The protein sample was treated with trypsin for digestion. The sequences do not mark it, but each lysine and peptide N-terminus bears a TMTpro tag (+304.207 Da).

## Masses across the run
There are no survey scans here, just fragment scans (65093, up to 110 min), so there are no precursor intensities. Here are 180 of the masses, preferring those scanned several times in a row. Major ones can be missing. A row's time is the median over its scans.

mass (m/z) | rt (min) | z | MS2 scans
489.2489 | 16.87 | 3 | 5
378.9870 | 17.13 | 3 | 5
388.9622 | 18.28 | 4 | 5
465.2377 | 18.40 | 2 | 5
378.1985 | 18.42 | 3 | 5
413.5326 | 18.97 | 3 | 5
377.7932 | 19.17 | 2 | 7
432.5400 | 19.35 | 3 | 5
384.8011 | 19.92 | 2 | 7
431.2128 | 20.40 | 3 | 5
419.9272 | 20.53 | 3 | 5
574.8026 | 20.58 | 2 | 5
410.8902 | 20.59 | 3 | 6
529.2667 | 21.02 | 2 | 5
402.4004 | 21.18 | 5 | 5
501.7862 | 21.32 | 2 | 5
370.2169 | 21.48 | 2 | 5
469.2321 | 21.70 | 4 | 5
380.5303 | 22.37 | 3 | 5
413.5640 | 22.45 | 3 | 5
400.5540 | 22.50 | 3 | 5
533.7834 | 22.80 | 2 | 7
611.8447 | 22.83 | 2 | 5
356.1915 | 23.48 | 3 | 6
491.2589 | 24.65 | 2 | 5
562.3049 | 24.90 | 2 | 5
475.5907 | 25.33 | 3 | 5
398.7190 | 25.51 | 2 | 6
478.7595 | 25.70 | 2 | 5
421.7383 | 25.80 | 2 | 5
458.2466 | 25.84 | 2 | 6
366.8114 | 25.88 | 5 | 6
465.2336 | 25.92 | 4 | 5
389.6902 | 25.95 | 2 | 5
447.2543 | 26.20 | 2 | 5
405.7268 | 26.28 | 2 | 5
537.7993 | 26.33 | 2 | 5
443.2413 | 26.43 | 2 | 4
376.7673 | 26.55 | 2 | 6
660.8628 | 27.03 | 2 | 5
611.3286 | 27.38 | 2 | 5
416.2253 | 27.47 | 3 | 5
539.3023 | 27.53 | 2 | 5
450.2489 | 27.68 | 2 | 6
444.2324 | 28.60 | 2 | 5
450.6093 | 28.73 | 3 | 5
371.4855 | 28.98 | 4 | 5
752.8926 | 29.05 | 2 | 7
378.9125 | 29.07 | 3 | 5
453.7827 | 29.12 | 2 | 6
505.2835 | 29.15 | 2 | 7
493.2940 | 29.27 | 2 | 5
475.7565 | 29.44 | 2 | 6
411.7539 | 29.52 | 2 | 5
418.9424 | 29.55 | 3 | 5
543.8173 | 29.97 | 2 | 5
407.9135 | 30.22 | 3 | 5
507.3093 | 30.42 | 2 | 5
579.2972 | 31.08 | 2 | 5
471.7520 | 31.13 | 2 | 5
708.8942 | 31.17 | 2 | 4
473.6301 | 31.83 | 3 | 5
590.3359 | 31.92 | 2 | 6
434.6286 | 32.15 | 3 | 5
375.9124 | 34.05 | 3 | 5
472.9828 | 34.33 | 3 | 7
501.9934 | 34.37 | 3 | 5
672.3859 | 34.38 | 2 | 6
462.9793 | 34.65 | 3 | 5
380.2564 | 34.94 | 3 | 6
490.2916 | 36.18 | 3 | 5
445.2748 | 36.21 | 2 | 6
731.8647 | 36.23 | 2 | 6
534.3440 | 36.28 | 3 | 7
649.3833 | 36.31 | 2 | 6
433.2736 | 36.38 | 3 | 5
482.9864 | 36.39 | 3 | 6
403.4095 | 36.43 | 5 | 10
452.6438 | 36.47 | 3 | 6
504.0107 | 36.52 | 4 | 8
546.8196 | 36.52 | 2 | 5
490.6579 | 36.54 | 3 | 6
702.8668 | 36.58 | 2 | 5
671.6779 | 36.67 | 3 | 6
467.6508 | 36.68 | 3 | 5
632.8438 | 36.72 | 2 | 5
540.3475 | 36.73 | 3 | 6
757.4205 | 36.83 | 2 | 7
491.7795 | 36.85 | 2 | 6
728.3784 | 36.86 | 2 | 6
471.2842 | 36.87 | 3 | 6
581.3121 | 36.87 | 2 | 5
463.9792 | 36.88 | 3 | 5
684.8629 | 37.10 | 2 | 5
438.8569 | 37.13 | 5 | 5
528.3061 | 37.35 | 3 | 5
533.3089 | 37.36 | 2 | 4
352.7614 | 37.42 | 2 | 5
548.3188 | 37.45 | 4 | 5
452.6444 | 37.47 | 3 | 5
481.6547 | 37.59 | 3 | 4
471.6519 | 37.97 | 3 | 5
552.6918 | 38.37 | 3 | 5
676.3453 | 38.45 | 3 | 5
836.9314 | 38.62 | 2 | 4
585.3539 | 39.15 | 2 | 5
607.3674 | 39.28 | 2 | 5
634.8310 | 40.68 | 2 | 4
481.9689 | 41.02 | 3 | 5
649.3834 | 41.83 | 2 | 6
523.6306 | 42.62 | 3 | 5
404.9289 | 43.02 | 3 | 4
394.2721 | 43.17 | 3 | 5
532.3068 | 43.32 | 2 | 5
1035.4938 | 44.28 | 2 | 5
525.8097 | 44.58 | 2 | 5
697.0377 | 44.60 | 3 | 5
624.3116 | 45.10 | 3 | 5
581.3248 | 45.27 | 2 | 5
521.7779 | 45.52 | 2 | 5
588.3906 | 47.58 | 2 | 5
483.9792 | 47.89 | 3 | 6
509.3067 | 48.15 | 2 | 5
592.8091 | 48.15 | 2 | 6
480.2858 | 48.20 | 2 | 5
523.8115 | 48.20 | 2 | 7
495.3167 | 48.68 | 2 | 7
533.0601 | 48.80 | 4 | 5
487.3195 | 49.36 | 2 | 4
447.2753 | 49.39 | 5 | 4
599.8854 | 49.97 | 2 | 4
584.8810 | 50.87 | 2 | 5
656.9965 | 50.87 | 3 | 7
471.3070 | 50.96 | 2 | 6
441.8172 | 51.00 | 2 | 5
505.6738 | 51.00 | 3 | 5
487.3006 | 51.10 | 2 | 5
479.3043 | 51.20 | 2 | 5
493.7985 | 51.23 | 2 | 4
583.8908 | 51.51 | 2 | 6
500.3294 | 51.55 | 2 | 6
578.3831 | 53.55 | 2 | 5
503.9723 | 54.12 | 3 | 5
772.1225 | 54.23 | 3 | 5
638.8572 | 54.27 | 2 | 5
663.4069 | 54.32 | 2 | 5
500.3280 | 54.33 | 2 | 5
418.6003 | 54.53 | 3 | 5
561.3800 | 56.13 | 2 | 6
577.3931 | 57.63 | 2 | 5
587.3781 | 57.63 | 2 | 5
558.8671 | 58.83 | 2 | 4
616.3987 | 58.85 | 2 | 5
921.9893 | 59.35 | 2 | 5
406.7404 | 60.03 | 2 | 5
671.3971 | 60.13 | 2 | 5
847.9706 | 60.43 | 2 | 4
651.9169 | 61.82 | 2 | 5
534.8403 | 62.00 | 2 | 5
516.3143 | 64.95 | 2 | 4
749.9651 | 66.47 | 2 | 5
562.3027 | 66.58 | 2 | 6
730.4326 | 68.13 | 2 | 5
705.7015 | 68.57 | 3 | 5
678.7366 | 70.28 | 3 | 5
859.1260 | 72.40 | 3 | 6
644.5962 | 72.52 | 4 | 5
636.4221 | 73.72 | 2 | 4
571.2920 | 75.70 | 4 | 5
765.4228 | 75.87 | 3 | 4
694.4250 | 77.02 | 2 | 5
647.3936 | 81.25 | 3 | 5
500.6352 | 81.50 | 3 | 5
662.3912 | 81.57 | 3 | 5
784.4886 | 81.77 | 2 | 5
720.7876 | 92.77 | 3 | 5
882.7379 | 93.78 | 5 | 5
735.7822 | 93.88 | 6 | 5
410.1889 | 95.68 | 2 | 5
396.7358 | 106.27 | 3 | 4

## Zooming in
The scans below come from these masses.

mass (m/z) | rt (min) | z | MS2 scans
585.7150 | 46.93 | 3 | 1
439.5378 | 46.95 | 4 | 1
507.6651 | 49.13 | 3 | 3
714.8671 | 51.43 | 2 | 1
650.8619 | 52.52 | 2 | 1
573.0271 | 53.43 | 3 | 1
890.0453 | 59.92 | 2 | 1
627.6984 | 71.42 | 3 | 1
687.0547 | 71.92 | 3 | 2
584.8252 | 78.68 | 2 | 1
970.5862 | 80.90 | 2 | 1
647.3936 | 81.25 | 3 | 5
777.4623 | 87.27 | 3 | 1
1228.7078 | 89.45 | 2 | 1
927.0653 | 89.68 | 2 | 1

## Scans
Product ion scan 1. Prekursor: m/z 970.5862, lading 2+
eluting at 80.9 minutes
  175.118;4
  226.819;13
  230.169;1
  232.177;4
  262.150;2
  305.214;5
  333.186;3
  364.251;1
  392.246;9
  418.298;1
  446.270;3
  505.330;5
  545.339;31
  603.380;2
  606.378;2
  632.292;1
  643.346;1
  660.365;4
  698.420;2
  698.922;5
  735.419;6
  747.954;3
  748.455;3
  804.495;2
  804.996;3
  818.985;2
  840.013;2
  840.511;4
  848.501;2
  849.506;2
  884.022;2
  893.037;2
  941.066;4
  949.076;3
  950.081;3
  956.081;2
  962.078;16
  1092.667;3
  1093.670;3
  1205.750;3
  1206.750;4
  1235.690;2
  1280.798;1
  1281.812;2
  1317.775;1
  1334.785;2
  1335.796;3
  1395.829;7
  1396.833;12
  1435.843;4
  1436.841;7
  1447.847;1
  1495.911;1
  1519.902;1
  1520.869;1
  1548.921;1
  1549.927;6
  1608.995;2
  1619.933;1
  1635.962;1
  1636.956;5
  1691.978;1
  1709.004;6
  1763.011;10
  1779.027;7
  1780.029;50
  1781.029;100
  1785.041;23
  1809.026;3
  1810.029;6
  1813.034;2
Suggested sequence: SLTEIKDVLASR (confidence 99%)
Interpreted peaks: y1 at 175.12 | y2 at 262.15 | cleaved tag at 305.21 | y3 at 333.19 | a1 at 364.25 | b1 at 392.25 | y4 at 446.27 | b2 at 505.33 | y5 at 545.34 | y8^2 at 603.38 | b3 at 606.38 | y6-17 at 643.35 | y6 at 660.37 | b7^2 at 698.42 | b4 at 735.42 | b8^2 at 747.95 | b8^2 isotope at 748.46 | b9^2 at 804.50 | b9^2 isotope at 805.00 | b10^2 at 840.01 | b10^2 isotope at 840.51 | b5 at 848.50 | b5 isotope at 849.51 | p-17^2 at 962.08 | y7 at 1092.67 | y7 isotope at 1093.67 | y8 at 1205.75 | y8 isotope at 1206.75 | b6 at 1280.80 | b6 isotope at 1281.81 | y9-17 at 1317.78 | y9 at 1334.79 | y9 isotope at 1335.80 | b7 at 1395.83 | b7 isotope at 1396.83 | y10 at 1435.84 | y11 at 1548.92

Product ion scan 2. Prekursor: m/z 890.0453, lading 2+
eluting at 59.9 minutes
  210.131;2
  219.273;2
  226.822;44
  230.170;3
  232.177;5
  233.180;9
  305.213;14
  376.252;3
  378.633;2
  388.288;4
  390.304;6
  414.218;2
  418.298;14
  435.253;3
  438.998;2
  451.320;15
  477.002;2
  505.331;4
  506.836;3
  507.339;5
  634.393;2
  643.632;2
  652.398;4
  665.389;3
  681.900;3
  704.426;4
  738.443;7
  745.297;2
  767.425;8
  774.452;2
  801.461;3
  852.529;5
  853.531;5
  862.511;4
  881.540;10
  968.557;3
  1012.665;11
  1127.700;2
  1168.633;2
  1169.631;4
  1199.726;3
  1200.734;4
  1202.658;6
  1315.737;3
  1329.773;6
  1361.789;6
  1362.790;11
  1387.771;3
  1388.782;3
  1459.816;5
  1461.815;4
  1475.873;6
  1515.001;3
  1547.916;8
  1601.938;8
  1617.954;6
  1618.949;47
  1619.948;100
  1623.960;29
Suggested sequence: LSFDKEK (confidence 99%)
Interpreted peaks: cleaved tag at 305.21 | a1 at 390.30 | b1 at 418.30 | y1 at 451.32 | b2 at 505.33 | b3-18 at 634.39 | b3 at 652.40 | b4 at 767.43 | p-17^2 at 881.54 | y3 at 1012.67 | y4 at 1127.70 | b5 at 1199.73 | b5 isotope at 1200.73 | y6 at 1361.79

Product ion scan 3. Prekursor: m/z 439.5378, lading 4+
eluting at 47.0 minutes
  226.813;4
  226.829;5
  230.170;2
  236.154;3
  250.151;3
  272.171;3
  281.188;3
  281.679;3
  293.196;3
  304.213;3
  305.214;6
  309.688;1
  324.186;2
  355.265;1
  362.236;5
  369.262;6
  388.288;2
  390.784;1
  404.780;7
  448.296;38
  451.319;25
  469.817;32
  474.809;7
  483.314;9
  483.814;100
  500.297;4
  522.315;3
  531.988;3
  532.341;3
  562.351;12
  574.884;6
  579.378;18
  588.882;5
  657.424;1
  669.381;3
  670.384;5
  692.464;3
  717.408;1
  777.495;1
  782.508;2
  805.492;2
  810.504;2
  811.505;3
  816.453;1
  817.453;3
Suggested sequence: KASAPLQK (confidence 99%)
Interpreted peaks: y2-17^2 at 281.68 | cleaved tag at 305.21 | b1^2 at 369.26 | b2^2 at 404.78 | b3^2 at 448.30 | y1 at 451.32 | b4-18^2 at 474.81 | b4^2 at 483.81 | b5^2 at 532.34 | y2-17 at 562.35 | y2 at 579.38 | b6^2 at 588.88 | y3 at 692.46

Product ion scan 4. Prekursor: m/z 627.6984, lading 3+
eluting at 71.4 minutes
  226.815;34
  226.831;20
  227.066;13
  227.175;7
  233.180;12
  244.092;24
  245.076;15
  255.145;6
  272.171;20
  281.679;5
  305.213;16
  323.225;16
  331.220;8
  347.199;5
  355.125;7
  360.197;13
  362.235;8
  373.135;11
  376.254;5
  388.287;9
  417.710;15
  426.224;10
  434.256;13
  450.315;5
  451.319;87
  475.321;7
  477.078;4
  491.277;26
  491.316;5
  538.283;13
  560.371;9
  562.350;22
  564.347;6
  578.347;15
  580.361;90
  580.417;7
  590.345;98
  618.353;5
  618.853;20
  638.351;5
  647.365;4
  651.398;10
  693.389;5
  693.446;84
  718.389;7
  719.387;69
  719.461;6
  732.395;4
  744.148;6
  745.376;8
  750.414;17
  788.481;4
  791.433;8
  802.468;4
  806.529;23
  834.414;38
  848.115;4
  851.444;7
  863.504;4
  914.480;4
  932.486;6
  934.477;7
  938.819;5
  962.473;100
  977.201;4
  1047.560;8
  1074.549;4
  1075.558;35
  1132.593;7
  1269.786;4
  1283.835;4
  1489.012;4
Suggested sequence: EGVEDQLILEK (confidence 99%)
Interpreted peaks: internal-ED-18 at 227.07 | internal-LI at 227.18 | internal-DQ at 244.09 | internal-ED at 245.08 | y2-18^2 at 281.68 | cleaved tag at 305.21 | internal-EDQ-18 at 355.13 | internal-EDQ at 373.14 | b1 at 434.26 | y1 at 451.32 | b2 at 491.28 | a3 at 562.35 | y2 at 580.36 | b3 at 590.35 | y3 at 693.45 | b4 at 719.39 | y4 at 806.53 | b5 at 834.41 | a6 at 934.48 | b6 at 962.47 | a7 at 1047.56 | b7 at 1075.56

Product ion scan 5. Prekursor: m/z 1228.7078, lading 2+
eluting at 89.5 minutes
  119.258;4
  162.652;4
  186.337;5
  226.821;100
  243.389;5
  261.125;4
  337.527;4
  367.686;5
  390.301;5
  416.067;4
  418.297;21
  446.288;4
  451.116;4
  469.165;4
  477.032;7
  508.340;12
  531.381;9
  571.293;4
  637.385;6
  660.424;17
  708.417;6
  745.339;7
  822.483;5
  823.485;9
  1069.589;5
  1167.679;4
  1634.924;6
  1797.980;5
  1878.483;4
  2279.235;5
Suggested sequence: LIEYPGALQVVNFAEGK (confidence 99%)
Interpreted peaks: a1 at 390.30 | b1 at 418.30 | y2 at 508.34 | b2 at 531.38 | y3 at 637.39 | b3 at 660.42 | y4 at 708.42 | b4 at 823.49

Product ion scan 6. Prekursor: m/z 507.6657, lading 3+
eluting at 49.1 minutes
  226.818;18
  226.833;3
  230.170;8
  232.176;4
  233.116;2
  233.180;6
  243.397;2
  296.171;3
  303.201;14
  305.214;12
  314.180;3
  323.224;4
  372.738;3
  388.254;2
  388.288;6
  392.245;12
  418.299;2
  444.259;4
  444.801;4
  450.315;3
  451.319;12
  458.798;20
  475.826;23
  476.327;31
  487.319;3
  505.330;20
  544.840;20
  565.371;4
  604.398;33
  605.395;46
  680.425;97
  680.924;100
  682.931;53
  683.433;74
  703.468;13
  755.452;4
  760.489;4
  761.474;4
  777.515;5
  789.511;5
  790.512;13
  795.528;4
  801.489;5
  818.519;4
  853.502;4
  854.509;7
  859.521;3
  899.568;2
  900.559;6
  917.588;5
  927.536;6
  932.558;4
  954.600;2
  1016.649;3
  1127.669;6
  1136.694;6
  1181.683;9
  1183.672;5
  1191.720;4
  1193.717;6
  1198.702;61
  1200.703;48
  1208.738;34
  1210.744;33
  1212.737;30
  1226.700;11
Suggested sequence: SLVVGRPGK (confidence 99%)
Interpreted peaks: y3^2 at 303.20 | cleaved tag at 305.21 | y4-17^2 at 372.74 | b1 at 392.25 | y1 at 451.32 | b6^2 at 458.80 | b2-18 at 487.32 | b2 at 505.33 | y8^2 at 565.37 | b3 at 604.40 | y3 at 605.40 | b4 at 703.47 | b5 at 760.49 | y5-17 at 801.49 | y5 at 818.52 | b6-17 at 899.57 | y6-17 at 900.56 | y6 at 917.59 | y7 at 1016.65

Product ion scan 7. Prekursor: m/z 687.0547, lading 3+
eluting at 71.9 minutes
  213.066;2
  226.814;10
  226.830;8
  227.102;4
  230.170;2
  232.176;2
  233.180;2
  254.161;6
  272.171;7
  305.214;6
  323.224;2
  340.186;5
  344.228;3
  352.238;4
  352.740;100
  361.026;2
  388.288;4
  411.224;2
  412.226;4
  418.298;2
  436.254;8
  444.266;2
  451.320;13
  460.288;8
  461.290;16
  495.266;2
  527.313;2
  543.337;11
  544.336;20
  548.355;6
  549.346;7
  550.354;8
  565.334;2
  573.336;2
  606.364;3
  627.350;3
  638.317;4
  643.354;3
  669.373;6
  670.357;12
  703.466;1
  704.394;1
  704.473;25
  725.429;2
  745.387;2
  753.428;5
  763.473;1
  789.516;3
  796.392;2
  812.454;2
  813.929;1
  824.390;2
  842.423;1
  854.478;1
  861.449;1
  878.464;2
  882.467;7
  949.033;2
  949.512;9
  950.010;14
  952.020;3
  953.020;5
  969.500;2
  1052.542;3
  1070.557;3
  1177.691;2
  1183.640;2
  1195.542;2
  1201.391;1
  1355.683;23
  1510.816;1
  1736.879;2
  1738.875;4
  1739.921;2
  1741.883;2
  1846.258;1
Suggested sequence: MLGFESTIGDPRK (confidence 99%)
Interpreted peaks: internal-PR at 254.16 | cleaved tag at 305.21 | y3-17^2 at 344.23 | y3^2 at 352.74 | b1 at 436.25 | y1 at 451.32 | b3 at 606.36 | y3 at 704.47 | a4 at 725.43 | b4 at 753.43 | y12^2 at 812.45 | a5 at 854.48 | b5 at 882.47 | b6 at 969.50 | b7-18 at 1052.54 | b7 at 1070.56 | y8 at 1177.69 | b8 at 1183.64 | b10 at 1355.68 | y11 at 1510.82

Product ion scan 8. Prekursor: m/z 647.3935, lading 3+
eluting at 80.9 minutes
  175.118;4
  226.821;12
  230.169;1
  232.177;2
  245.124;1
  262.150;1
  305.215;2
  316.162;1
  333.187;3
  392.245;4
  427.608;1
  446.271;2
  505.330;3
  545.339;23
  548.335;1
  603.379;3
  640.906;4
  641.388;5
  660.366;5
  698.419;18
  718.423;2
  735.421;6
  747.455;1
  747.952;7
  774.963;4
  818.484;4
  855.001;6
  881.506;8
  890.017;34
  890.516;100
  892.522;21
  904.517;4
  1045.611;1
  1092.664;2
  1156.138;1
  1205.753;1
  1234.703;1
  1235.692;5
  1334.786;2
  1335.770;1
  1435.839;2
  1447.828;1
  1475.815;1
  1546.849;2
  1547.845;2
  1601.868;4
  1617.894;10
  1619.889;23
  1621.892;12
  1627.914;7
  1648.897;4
Same neutral mass as scan 1, in a different charge state and at about the same time. Recurring here: scan 1's y4, y5, y6, y7, y8, y8^2, y9 and y10.
Suggested sequence: SLTEIKDVLASR (confidence 99%)
Interpreted peaks: y1 at 175.12 | y2-17 at 245.12 | y2 at 262.15 | cleaved tag at 305.22 | y3-17 at 316.16 | y3 at 333.19 | b1 at 392.25 | y4 at 446.27 | b2 at 505.33 | y5 at 545.34 | y8^2 at 603.38 | b6^2 at 640.91 | p-18^3 at 641.39 | y6 at 660.37 | b7^2 at 698.42 | y10^2 at 718.42 | b4 at 735.42 | b8^2 at 747.95 | y11^2 at 774.96 | y7 at 1092.66 | y8 at 1205.75 | y9 at 1334.79 | y10 at 1435.84

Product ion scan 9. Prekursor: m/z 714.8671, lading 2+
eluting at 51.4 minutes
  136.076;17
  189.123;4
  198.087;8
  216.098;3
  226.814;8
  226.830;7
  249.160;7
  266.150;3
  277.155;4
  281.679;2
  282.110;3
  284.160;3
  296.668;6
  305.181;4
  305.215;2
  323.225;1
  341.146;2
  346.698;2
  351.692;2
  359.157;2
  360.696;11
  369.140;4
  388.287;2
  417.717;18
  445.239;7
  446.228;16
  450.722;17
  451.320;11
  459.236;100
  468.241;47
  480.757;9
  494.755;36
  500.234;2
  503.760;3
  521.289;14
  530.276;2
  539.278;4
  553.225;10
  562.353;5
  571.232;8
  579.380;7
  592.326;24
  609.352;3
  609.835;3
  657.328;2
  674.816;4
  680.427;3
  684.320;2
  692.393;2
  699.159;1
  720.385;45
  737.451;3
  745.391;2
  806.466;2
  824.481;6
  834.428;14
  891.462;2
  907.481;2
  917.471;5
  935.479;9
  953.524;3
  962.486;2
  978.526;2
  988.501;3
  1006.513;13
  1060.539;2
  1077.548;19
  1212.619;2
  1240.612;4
Suggested sequence: TDAQNTAAYIG (confidence 99%)
Interpreted peaks: imm(Y) at 136.08 | y2 at 189.12 | cleaved tag at 305.22 | b2 at 521.29 | b3 at 592.33 | a4 at 692.39 | b4 at 720.39 | b5 at 834.43 | a6 at 907.48 | b6-18 at 917.47 | b6 at 935.48 | b7-18 at 988.50 | b7 at 1006.51 | b8 at 1077.55 | a9 at 1212.62 | b9 at 1240.61

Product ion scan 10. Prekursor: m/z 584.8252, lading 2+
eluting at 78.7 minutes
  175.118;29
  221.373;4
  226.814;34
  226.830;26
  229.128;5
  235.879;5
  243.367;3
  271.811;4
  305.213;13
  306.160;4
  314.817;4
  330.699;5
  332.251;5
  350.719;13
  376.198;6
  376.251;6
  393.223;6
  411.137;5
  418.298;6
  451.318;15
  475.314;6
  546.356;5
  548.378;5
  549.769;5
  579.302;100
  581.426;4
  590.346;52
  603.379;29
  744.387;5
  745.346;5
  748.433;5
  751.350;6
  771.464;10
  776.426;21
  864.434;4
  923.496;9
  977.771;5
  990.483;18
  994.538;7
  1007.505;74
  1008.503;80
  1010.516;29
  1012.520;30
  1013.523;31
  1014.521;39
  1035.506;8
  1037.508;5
Suggested sequence: LGDWFAR (confidence 99%)
Interpreted peaks: y1 at 175.12 | y2-17 at 229.13 | cleaved tag at 305.21 | y3-17 at 376.20 | y3 at 393.22 | b1 at 418.30 | b2 at 475.31 | y4 at 579.30 | b3 at 590.35 | a4 at 748.43 | y6 at 751.35 | b4 at 776.43 | b5 at 923.50 | b6 at 994.54

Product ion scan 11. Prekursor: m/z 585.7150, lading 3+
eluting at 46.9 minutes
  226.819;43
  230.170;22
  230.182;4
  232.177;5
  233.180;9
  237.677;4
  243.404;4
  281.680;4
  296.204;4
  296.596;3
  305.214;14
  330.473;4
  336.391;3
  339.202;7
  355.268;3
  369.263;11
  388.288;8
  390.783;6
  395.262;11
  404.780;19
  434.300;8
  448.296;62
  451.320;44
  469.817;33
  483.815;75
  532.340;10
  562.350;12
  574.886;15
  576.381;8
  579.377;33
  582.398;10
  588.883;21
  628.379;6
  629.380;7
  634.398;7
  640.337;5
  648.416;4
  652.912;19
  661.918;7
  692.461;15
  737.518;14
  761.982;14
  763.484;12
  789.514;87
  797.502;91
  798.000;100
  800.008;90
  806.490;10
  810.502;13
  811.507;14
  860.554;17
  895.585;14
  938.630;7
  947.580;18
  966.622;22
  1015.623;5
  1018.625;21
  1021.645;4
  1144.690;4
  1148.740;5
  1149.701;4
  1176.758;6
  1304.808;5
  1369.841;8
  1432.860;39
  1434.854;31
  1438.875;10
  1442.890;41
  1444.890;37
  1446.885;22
Same neutral mass as scan 3, at another charge and at about the same time. Recurring here: scan 3's b2^2, b3^2, b4^2, b5^2, b6^2, y1, y2 and y3.
Suggested sequence: KASAPLQK (confidence 99%)
Interpreted peaks: y2-17^2 at 281.68 | cleaved tag at 305.21 | internal-PLQ at 339.20 | b1^2 at 369.26 | y4^2 at 395.26 | b2^2 at 404.78 | b3^2 at 448.30 | y1 at 451.32 | b4^2 at 483.82 | b5^2 at 532.34 | y2-17 at 562.35 | y2 at 579.38 | b6^2 at 588.88 | b7^2 at 652.91 | y3 at 692.46 | b1 at 737.52 | y4 at 789.51 | y5 at 860.55 | b3 at 895.59 | a4 at 938.63 | y6 at 947.58 | b4 at 966.62 | y7 at 1018.63 | b6 at 1176.76 | b7 at 1304.81

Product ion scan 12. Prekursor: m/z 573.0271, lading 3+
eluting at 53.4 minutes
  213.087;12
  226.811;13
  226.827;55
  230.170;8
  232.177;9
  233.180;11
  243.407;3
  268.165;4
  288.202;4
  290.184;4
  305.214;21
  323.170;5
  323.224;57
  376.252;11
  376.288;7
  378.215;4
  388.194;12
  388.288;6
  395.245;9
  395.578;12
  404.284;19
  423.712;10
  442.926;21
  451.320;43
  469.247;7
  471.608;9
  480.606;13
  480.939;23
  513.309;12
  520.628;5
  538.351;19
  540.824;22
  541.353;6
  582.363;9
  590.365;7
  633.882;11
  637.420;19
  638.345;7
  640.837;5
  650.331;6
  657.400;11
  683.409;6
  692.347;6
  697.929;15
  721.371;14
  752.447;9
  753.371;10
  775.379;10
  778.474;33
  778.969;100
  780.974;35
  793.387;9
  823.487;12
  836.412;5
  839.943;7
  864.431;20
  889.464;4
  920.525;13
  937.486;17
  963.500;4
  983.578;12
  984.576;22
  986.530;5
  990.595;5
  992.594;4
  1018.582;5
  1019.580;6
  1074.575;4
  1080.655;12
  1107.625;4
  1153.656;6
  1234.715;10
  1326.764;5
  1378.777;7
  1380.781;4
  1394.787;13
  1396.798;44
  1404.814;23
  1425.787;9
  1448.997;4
Suggested sequence: LDKDVSK (confidence 55%)
Interpreted peaks: cleaved tag at 305.21 | y1 at 451.32 | y2 at 538.35 | b5^2 at 590.37 | b6^2 at 633.88 | y3 at 637.42 | y4 at 752.45 | b4 at 1080.66

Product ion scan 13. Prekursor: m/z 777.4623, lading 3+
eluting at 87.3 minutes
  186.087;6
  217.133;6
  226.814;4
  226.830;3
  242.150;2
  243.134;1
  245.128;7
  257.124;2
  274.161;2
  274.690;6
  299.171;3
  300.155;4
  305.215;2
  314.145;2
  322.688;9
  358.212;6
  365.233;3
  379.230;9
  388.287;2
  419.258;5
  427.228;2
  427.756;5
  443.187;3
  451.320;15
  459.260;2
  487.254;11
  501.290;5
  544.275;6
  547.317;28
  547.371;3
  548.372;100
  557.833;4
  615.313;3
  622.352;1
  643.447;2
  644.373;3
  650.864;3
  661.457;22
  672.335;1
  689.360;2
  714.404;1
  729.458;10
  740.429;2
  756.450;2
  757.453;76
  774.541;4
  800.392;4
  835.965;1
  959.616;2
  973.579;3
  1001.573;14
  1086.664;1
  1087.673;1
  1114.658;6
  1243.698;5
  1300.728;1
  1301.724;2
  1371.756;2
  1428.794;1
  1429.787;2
Suggested sequence: NQPLPFLEGAGQIIPK (confidence 99%)
Interpreted peaks: internal-GQ at 186.09 | internal-PF-28 at 217.13 | internal-QI at 242.15 | internal-LE at 243.13 | internal-PF at 245.13 | internal-AGQ at 257.12 | y2^2 at 274.69 | internal-GQI at 299.17 | internal-LEG at 300.16 | cleaved tag at 305.22 | internal-GAGQ at 314.15 | internal-LPF at 358.21 | b1 at 419.26 | y1 at 451.32 | internal-PFLE at 487.25 | internal-PFLEG at 544.28 | b2 at 547.32 | y2 at 548.37 | internal-PFLEGA at 615.31 | y3-18 at 643.45 | b3 at 644.37 | y3 at 661.46 | a4 at 729.46 | b4-17 at 740.43 | b4 at 757.45 | y4 at 774.54 | y6 at 959.62 | a6 at 973.58 | b6 at 1001.57 | a7 at 1086.66 | y8 at 1087.67 | b7 at 1114.66 | b8 at 1243.70 | b9 at 1300.73 | b9 isotope at 1301.72 | b10 at 1371.76

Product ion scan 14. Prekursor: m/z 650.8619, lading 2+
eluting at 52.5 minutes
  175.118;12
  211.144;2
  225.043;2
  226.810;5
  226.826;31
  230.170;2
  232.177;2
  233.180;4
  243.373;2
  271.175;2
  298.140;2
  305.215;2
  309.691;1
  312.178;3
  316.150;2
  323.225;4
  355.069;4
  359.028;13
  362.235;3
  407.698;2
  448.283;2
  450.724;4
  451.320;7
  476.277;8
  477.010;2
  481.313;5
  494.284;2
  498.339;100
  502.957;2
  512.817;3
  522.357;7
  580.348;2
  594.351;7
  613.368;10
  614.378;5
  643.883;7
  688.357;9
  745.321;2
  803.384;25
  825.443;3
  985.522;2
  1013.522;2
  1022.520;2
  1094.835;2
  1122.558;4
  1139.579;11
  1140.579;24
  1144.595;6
Suggested sequence: GNPDDPLLR (confidence 99%)
Interpreted peaks: y1 at 175.12 | internal-PL at 211.14 | y2-17 at 271.18 | cleaved tag at 305.22 | b1 at 362.24 | a2 at 448.28 | b2 at 476.28 | y4-17 at 481.31 | y4 at 498.34 | y5 at 613.37 | b4 at 688.36 | b5 at 803.38 | y7 at 825.44 | a7 at 985.52 | b7 at 1013.52

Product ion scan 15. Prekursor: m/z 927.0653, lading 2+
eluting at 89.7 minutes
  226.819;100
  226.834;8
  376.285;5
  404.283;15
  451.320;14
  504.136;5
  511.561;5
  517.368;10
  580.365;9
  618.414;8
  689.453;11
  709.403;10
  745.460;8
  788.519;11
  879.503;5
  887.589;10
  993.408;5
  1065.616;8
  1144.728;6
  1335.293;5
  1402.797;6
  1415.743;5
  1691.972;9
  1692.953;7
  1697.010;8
Suggested sequence: VLTAVVSAVEEK (confidence 99%)
Interpreted peaks: a1 at 376.29 | b1 at 404.28 | y1 at 451.32 | b2 at 517.37 | y2 at 580.37 | b3 at 618.41 | b4 at 689.45 | y3 at 709.40 | b5 at 788.52 | y5 at 879.50 | b6 at 887.59 | y7 at 1065.62 | b9 at 1144.73 | b11 at 1402.80

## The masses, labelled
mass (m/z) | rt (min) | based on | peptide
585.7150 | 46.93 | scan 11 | KASAPLQK
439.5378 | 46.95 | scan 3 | KASAPLQK
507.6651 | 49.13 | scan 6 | SLVVGRPGK
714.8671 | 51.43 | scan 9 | TDAQNTAAYIG
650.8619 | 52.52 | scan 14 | GNPDDPLLR
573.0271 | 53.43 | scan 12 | LDKDVSK (uncertain)
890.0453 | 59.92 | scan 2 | LSFDKEK
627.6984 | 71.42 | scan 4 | EGVEDQLILEK
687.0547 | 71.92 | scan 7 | MLGFESTIGDPRK
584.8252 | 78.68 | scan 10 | LGDWFAR
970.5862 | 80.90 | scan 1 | SLTEIKDVLASR
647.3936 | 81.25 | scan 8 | SLTEIKDVLASR
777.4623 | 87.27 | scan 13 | NQPLPFLEGAGQIIPK
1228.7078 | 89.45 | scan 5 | LIEYPGALQVVNFAEGK
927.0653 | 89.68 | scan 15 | VLTAVVSAVEEK